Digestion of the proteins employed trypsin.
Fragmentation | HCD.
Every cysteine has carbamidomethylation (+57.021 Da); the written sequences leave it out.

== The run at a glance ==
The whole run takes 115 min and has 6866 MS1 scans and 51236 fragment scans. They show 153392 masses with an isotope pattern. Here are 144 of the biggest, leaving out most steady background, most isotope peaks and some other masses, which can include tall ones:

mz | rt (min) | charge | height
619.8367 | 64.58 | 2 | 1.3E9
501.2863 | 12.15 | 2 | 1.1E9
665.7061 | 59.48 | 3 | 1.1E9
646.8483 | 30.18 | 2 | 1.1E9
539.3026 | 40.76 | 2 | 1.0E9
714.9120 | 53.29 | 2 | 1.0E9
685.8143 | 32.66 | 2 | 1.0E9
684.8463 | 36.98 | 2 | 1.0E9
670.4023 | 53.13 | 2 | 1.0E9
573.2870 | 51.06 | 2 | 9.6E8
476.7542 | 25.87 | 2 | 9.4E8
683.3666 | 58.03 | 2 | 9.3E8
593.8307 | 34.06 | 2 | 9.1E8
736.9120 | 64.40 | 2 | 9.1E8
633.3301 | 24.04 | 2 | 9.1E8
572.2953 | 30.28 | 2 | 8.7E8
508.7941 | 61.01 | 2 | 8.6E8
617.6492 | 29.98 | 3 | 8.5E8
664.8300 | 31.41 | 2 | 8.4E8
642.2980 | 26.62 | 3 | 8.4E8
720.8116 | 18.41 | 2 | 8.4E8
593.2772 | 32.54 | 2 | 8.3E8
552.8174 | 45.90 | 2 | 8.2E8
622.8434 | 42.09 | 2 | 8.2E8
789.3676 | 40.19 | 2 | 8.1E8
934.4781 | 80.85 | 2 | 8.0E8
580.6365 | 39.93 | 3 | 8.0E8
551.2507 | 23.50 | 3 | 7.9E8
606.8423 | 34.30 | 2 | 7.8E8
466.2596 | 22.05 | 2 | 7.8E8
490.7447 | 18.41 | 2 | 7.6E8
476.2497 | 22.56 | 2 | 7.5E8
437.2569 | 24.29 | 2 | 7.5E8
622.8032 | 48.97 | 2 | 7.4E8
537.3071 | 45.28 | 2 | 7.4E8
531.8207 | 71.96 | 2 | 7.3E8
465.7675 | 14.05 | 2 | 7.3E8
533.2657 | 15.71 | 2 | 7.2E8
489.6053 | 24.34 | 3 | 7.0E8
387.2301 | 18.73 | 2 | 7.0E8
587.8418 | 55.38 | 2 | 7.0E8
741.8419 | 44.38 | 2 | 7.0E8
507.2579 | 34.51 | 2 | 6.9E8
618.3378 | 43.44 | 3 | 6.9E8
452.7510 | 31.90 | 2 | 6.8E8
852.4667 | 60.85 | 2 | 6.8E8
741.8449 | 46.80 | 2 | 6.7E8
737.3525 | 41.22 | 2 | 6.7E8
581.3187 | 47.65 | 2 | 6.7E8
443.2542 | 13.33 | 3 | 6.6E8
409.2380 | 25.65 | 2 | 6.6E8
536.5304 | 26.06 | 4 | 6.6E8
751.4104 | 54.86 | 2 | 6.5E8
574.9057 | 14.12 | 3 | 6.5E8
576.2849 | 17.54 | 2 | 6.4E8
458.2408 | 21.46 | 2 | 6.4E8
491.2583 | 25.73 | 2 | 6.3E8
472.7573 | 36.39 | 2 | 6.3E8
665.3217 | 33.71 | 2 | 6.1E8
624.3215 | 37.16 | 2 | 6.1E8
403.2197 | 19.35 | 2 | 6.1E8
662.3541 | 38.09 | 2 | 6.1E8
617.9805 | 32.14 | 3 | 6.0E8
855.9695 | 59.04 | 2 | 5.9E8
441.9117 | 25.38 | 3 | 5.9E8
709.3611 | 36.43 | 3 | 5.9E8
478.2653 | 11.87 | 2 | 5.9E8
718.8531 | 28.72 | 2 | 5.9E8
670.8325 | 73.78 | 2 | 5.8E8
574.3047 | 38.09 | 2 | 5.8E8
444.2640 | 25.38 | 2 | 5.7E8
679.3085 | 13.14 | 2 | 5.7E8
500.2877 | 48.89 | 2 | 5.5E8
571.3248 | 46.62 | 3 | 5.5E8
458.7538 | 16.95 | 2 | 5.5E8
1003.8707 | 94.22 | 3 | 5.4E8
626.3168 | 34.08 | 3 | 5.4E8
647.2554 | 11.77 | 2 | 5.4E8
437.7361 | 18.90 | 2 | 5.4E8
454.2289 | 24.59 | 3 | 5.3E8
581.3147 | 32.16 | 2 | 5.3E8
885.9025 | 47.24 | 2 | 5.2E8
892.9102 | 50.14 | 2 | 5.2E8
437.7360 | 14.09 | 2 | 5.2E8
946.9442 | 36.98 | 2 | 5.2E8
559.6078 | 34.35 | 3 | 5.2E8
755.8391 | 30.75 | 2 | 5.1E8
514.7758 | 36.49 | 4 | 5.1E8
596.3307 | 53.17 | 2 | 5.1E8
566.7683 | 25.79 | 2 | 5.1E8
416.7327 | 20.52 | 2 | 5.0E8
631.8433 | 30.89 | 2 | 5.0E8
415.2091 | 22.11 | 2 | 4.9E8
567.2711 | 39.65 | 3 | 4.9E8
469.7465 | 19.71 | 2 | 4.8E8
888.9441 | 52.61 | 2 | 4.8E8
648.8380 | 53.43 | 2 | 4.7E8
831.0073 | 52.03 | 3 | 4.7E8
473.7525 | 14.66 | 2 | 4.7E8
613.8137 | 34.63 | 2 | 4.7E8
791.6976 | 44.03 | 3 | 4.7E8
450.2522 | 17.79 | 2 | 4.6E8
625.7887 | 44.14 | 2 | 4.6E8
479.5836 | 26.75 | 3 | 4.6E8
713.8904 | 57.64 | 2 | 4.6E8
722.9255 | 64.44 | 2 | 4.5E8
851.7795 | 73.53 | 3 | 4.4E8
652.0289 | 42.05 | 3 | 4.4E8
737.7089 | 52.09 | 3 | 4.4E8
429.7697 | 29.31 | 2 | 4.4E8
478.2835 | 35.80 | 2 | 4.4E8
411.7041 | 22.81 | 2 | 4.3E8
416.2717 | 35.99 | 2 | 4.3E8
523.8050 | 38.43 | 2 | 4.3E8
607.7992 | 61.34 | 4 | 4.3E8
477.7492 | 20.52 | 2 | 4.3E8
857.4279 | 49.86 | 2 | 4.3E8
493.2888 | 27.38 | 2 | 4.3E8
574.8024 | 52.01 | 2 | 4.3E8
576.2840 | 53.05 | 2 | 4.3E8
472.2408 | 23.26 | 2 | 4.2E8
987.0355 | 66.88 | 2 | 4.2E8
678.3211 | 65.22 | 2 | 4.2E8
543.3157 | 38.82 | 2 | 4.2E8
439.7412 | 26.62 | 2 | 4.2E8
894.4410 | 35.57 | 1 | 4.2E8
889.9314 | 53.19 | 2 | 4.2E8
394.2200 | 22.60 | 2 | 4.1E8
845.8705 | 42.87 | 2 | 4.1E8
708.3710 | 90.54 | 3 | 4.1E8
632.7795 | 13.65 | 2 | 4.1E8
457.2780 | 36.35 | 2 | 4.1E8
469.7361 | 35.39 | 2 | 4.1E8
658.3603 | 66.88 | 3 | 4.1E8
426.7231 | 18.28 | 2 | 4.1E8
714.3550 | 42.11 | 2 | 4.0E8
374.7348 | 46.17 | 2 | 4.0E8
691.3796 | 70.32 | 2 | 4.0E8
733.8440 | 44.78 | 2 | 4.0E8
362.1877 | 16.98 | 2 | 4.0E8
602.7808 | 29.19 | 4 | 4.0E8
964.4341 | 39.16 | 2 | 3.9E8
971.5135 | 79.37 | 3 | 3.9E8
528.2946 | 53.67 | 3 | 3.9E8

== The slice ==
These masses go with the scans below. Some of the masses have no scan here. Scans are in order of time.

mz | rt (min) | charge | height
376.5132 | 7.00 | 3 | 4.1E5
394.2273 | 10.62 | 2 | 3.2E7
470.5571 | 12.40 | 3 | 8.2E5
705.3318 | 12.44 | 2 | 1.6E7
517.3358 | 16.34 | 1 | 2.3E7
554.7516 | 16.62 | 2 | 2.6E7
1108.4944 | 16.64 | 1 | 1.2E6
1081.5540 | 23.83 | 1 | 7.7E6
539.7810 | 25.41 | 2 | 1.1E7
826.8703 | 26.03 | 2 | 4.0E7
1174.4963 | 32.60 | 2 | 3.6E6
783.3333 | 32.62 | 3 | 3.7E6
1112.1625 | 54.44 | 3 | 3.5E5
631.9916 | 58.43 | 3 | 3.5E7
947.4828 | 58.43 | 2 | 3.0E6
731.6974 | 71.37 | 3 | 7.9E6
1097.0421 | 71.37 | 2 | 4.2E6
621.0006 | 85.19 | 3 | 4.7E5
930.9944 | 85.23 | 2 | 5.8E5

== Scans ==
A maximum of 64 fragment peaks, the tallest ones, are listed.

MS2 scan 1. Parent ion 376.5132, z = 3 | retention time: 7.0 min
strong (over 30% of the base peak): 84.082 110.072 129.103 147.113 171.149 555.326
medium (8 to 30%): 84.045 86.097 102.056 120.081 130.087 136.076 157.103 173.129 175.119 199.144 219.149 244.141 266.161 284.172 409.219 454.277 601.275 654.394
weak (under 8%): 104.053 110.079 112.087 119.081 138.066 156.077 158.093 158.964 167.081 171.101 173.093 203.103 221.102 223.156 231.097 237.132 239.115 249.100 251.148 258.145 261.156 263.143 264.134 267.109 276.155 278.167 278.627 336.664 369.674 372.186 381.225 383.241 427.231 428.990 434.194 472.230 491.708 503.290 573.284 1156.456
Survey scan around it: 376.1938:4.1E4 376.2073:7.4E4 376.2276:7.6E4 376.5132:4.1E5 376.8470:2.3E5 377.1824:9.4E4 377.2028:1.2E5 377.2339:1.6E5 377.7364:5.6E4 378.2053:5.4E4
Sequence: RSPMEHENK - firm
Fragment annotation: 84.045: immonium E-H2O, 84.082: immonium K-NH3, 102.056: immonium E, 104.053: immonium M, 110.072: immonium H, 112.087: immonium R-NH3, 129.103: y1-H2O, 130.087: y1-NH3, 147.113: y1, 171.101: b3++, 244.141: b2, 261.156: y2, 264.134: y4++, 369.674: b6++, 372.186: y3-H2O, 434.194: b7++, 472.230: b4, 573.284: a5, 601.275: b5
Apparently also in the isolation window: VVTAVHK, 2+, precursor 377.23. Ions: 199.144: b2, 284.172: y2, 383.241: y3, 454.277: y4, 555.326: y5, 654.394: y6

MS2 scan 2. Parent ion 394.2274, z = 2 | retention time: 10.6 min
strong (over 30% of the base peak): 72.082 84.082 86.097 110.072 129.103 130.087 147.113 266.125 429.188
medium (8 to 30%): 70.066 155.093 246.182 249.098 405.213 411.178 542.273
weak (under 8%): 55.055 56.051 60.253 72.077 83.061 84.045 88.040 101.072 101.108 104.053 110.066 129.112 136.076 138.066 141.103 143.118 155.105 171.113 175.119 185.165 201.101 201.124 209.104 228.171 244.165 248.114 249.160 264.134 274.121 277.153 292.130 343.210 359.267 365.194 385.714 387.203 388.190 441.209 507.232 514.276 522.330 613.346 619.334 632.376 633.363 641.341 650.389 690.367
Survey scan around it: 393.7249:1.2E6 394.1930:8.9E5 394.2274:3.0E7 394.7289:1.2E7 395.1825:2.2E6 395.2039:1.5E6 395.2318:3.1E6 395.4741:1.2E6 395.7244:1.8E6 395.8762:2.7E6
Sequence: HGAYLVK - tentative / GHAYLVK - speculative
Fragment annotation (best match): 72.082: immonium V, 84.082: immonium K-NH3, 86.097: immonium L/I, 101.108: immonium K, 110.072: immonium H, 129.103: y1-H2O, 130.087: y1-NH3, 136.076: immonium Y, 147.113: y1, 228.171: y2-H2O, 246.182: y2, 248.114: b3-H2O, 249.160: internal YL-CO, 266.125: b3, 277.153: internal YL, 292.130: internal GAY, 359.267: y3, 385.714: precursor-NH3++, 405.213: internal GAYL, 411.178: b4-H2O, 429.188: b4, 514.276: a5, 522.330: y4, 542.273: b5, 613.346: a6, 633.363: y6-NH3, 641.341: b6, 650.389: y6

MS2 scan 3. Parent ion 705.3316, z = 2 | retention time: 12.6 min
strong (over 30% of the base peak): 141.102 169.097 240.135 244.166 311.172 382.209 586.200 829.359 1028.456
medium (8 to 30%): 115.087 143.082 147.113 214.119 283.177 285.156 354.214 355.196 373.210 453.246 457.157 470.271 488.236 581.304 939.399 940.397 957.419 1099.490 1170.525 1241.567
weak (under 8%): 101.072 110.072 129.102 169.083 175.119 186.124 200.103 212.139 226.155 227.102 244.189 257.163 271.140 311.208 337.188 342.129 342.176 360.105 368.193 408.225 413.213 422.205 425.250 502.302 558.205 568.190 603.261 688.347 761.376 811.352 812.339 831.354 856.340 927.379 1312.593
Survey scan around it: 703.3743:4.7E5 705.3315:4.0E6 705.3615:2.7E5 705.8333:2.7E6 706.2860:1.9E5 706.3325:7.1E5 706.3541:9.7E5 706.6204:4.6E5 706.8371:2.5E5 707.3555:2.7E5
Sequence: PAAAAAQPEDDEPK - firm
Fragment annotation: 101.072: immonium Q, 115.087: internal AA-CO, 129.102: y1-H2O, 141.102: a2, 143.082: internal AA, 147.113: y1, 169.097: b2, 200.103: internal AQ, 212.139: a3, 214.119: internal AAA, 226.155: y2-H2O, 227.102: internal PE, 240.135: b3, 244.166: y2, 271.140: internal AAQ, 283.177: a4, 285.156: internal AAAA, 311.172: b4, 342.129: internal PED, 342.176: internal AAAQ, 354.214: a5, 355.196: y3-H2O, 360.105: internal EDD, 368.193: internal AAQP, 373.210: y3, 382.209: b5, 425.250: a6, 453.246: b6, 457.157: internal PEDD, 488.236: y4, 581.304: b7, 586.200: internal PEDDE, 603.261: y5, 811.352: y7-H2O, 812.339: y7-NH3, 829.359: y7, 939.399: y8-H2O, 940.397: y8-NH3, 957.419: y8, 1028.456: y9, 1099.490: y10, 1170.525: y11, 1241.567: y12, 1312.593: y13

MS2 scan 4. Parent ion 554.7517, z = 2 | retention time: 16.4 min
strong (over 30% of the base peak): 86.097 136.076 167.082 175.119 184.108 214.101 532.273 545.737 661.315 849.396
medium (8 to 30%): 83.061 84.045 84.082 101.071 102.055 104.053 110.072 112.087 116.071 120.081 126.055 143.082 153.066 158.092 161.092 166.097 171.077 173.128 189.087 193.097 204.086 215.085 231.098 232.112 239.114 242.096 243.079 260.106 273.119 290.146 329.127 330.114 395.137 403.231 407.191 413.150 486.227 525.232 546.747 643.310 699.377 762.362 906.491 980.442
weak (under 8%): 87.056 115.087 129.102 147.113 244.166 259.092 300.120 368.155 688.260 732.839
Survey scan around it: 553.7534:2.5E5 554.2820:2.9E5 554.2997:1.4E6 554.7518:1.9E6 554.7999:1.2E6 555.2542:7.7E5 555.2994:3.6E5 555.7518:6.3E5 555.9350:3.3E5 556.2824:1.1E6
Sequence: QMSTEEIDR - firm
Fragment annotation: 84.045: immonium E-H2O, 86.097: immonium L/I, 101.071: a1, 102.055: immonium E, 104.053: immonium M, 112.087: immonium R-NH3, 158.092: y1-NH3, 161.092: internal ST-CO, 171.077: internal ST-H2O, 175.119: y1, 189.087: internal ST, 231.098: internal TE, 232.112: a2, 242.096: b2-H2O, 243.079: b2-NH3, 259.092: internal EE, 260.106: b2, 273.119: y2-NH3, 290.146: y2, 329.127: b3-H2O, 330.114: b3-NH3, 403.231: y3, 532.273: y4, 643.310: y5-H2O, 661.315: y5, 688.260: b6-H2O, 762.362: y6, 849.396: y7, 980.442: y8

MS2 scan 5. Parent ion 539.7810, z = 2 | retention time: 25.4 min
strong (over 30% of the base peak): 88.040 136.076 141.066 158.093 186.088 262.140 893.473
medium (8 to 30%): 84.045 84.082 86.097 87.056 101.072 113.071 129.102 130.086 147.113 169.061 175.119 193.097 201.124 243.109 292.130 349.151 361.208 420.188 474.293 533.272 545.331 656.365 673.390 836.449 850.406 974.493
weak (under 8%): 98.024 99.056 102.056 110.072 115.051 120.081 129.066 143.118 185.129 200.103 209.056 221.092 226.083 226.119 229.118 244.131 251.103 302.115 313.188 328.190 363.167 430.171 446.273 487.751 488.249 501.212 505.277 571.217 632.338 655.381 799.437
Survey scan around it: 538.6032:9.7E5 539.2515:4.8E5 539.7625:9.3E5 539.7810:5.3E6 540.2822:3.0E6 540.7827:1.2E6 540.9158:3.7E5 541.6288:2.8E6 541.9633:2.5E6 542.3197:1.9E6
Sequence: NAGYQALVDK - firm
Fragment annotation: 84.045: immonium Q-NH3, 84.082: immonium K-NH3, 86.097: immonium L/I, 87.056: a1, 88.040: immonium D, 101.072: immonium Q, 129.066: internal AG, 129.102: y1-H2O, 130.086: y1-NH3, 136.076: immonium Y, 147.113: y1, 158.093: a2, 169.061: b2-NH3, 185.129: internal AL, 186.088: b2, 193.097: internal GY-CO, 200.103: internal QA, 221.092: internal GY, 226.083: b3-NH3, 243.109: b3, 244.131: y2-H2O, 262.140: y2, 292.130: internal YQ, 313.188: internal QAL, 328.190: y6-H2O++, 349.151: internal GYQ, 361.208: y3, 363.167: internal YQA, 420.188: internal AGYQ, 474.293: y4, 545.331: y5, 655.381: y6-H2O, 656.365: y6-NH3, 673.390: y6, 836.449: y7, 893.473: y8

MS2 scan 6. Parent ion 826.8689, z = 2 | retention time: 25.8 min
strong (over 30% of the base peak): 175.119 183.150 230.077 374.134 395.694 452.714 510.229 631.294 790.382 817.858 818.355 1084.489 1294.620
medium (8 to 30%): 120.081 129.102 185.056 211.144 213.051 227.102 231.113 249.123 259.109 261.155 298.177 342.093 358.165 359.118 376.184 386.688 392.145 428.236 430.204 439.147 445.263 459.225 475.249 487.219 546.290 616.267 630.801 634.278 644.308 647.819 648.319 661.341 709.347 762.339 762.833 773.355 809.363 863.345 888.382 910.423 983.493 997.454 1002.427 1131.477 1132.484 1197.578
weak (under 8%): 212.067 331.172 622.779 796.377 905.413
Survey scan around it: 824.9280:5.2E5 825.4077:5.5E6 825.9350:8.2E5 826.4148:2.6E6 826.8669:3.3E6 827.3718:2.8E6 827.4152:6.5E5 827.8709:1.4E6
Sequence: DNEPISSGGSYAVDNK - good
Fragment annotation: 129.102: y1-H2O, 212.067: b2-H2O, 213.051: b2-NH3, 230.077: b2, 261.155: y2, 298.177: internal PIS, 342.093: b3-NH3, 359.118: b3, 376.184: y3, 439.147: b4-NH3, 475.249: y4, 546.290: y5, 647.819: y13++, 648.319: y13++ M+1, 709.347: y6, 796.377: y7, 817.858: precursor-H2O++, 818.355: precursor-NH3++, 910.423: y9, 997.454: y10, 1084.489: y11, 1197.578: y12, 1294.620: y13

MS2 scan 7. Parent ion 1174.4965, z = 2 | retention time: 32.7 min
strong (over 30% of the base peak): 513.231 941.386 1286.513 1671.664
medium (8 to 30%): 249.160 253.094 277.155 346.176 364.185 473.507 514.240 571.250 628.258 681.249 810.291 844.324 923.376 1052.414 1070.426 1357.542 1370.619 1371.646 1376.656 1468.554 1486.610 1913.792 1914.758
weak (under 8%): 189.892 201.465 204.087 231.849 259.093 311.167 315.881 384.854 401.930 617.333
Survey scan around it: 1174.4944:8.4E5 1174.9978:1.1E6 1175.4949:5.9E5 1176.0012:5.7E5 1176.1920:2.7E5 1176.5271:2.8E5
Sequence: LYSAGGQGEQASEEPSEDHDEL - firm
Fragment annotation: 249.160: a2, 253.094: internal DH, 259.093: internal EE, 277.155: b2, 346.176: b3-H2O, 364.185: b3, 513.231: y4, 628.258: y5, 681.249: internal PSEDHD, 844.324: y7, 923.376: y8-H2O, 941.386: y8, 1052.414: y9-H2O, 1070.426: y9, 1286.513: y11, 1357.542: y12, 1671.664: y15

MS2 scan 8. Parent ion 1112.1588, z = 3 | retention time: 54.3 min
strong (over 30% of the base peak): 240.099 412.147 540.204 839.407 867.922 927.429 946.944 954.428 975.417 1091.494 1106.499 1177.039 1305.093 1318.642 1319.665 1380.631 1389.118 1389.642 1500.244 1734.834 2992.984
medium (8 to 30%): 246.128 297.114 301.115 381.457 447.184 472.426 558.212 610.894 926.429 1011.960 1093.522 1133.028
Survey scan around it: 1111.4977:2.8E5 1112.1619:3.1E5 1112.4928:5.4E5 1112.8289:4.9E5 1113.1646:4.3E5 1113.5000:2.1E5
Sequence: EQGDQPAGAESGGEESAPATFQVHDGLFMTDR - good
Fragment annotation: 240.099: b2-H2O, 297.114: b3-H2O, 301.115: internal QGD, 412.147: b4-H2O, 540.204: b5-H2O, 558.212: b5, 839.407: y7, 867.922: y15++, 946.944: y17++, 954.428: y8, 1091.494: y9, 1106.499: precursor-NH3+++, 1133.028: y21++, 1305.093: y25++, 1318.642: y11, 1380.631: y27-NH3++, 1389.118: y27++, 1734.834: y15

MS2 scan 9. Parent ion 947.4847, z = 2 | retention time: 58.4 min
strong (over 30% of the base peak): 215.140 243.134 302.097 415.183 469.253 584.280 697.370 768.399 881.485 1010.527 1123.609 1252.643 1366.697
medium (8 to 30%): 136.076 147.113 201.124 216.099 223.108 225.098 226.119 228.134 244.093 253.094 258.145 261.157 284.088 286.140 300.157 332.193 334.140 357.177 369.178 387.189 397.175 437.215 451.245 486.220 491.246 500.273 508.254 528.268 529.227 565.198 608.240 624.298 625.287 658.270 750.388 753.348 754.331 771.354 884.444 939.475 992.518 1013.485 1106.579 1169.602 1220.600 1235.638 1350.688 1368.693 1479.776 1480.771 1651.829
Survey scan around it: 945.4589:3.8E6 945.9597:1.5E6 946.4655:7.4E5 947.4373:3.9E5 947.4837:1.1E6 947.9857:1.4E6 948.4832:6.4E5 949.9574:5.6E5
Sequence: LEGDINELEIALDHANK - firm
Fragment annotation: 147.113: y1, 215.140: a2, 216.099: internal NE-CO, 225.098: internal DH-CO, 228.134: internal IN, 243.134: b2, 244.093: internal NE, 253.094: internal DH, 261.157: y2, 284.088: internal EGD-H2O, 286.140: internal GDI, 300.157: b3, 302.097: internal EGD, 332.193: y3, 357.177: internal INE, 387.189: a4, 397.175: b4-H2O, 415.183: b4, 437.215: internal ALDH, 451.245: y4-H2O, 469.253: y4, 486.220: internal NELE, 500.273: a5, 528.268: b5, 584.280: y5, 624.298: b6-H2O, 625.287: b6-NH3, 697.370: y6, 750.388: y7-H2O, 753.348: b7-H2O, 754.331: b7-NH3, 768.399: y7, 771.354: b7, 881.485: y8, 884.444: b8, 992.518: y9-H2O, 1010.527: y9, 1013.485: b9, 1106.579: y10-NH3, 1123.609: y10, 1235.638: y11-NH3, 1252.643: y11, 1366.697: y12, 1479.776: y13, 1480.771: y13 M+1, 1651.829: y15

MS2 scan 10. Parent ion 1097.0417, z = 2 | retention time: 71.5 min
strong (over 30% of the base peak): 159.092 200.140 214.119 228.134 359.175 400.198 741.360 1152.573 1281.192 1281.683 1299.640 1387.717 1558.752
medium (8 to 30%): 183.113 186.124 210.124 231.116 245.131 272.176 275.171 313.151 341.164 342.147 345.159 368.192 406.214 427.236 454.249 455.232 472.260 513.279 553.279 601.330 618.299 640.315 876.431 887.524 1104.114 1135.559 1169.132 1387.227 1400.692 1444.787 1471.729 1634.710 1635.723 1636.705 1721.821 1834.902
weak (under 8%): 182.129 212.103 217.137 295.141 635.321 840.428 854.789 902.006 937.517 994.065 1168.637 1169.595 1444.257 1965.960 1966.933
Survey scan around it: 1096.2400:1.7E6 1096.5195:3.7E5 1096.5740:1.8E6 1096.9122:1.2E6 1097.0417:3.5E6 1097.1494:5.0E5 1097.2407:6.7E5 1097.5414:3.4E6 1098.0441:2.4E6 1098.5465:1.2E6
Sequence: QVMLYSATFPNTVTSFMQK - firm
Fragment annotation: 200.140: a2, 210.124: b2-H2O, 212.103: internal PN, 217.137: internal ML-CO, 228.134: b2, 231.116: internal VM, 245.131: internal ML, 275.171: y2, 295.141: internal PNT-H2O, 313.151: internal PNT, 341.164: b3-H2O, 342.147: b3-NH3, 359.175: b3, 406.214: y3, 454.249: b4-H2O, 455.232: b4-NH3, 472.260: b4, 553.279: y4, 618.299: b5-NH3, 635.321: b5, 640.315: y5, 741.360: y6, 840.428: y7, 876.431: b8-H2O, 1152.573: y10, 1299.640: y11, 1400.692: y12, 1471.729: y13, 1558.752: y14, 1721.821: y15, 1834.902: y16, 1965.960: y17

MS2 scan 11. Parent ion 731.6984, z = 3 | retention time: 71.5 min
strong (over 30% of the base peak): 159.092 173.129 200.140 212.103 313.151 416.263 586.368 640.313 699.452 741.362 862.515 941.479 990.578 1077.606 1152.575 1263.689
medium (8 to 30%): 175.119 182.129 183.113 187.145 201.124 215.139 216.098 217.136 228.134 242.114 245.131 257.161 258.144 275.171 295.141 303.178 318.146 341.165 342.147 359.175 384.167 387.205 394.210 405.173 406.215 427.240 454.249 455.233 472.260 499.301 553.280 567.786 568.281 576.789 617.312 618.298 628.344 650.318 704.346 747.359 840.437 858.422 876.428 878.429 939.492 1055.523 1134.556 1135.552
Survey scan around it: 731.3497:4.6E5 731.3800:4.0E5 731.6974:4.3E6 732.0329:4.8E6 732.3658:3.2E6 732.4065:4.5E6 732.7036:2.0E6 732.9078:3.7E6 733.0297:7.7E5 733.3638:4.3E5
Same neutral mass as scan 10, at another charge and at about the same time. Shared peaks include scan 10's b4, y2, y3, y4, y5, y6, y7 and y10.
Sequence: QVMLYSATFPNTVTSFMQK - firm
Fragment annotation: 200.140: a2, 228.134: b2, 257.161: y2-H2O, 258.144: y2-NH3, 275.171: y2, 295.141: internal PNT-H2O, 313.151: internal PNT, 341.165: b3-H2O, 342.147: b3-NH3, 359.175: b3, 406.215: y3, 454.249: b4-H2O, 455.233: b4-NH3, 472.260: b4, 553.280: y4, 567.786: y10-H2O++, 568.281: y10-NH3++, 576.789: y10++, 617.312: b5-H2O, 618.298: b5-NH3, 640.313: y5, 650.318: y11++, 704.346: b6-H2O, 741.362: y6, 840.437: y7, 876.428: b8-H2O, 941.479: y8, 1055.523: y9, 1134.556: y10-H2O, 1135.552: y10-NH3, 1152.575: y10

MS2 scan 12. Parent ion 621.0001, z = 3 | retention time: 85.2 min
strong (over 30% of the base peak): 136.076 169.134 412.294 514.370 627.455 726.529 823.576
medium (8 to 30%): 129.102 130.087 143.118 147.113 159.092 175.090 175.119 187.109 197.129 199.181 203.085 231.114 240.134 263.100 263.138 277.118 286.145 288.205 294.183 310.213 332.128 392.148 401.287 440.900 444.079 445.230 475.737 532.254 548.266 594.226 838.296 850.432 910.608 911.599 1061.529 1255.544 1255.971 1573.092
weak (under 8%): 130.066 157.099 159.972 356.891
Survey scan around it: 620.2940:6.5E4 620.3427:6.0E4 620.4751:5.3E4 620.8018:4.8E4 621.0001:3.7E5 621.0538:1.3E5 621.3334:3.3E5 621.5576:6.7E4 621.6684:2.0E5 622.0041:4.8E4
Sequence: MAEFDEDLSPVLLIIR - firm
Fragment annotation: 169.134: internal PV-CO, 175.090: a2, 175.119: y1, 197.129: internal PV, 203.085: b2, 277.118: internal EF, 288.205: y2, 310.213: internal PVL, 332.128: b3, 392.148: internal EFD, 401.287: y3, 412.294: y7++, 514.370: y4, 594.226: b5, 627.455: y5, 726.529: y6, 823.576: y7, 838.296: b7, 910.608: y8

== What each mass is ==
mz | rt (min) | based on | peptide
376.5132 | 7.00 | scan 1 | RSPMEHENK
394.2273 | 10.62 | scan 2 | HGAYLVK (only a guess)
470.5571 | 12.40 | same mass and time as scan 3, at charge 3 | PAAAAAQPEDDEPK
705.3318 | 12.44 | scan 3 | PAAAAAQPEDDEPK
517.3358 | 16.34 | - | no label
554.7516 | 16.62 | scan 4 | QMSTEEIDR
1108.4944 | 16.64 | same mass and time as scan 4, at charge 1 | QMSTEEIDR
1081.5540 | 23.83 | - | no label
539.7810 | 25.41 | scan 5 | NAGYQALVDK
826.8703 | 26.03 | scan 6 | DNEPISSGGSYAVDNK
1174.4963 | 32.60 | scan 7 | LYSAGGQGEQASEEPSEDHDEL
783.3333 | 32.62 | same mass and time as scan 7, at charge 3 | LYSAGGQGEQASEEPSEDHDEL
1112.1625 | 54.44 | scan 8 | EQGDQPAGAESGGEESAPATFQVHDGLFMTDR
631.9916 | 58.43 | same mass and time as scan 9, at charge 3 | LEGDINELEIALDHANK
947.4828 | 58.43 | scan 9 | LEGDINELEIALDHANK
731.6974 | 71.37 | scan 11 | QVMLYSATFPNTVTSFMQK
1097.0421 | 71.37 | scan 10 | QVMLYSATFPNTVTSFMQK
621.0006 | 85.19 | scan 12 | MAEFDEDLSPVLLIIR
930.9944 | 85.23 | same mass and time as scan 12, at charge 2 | MAEFDEDLSPVLLIIR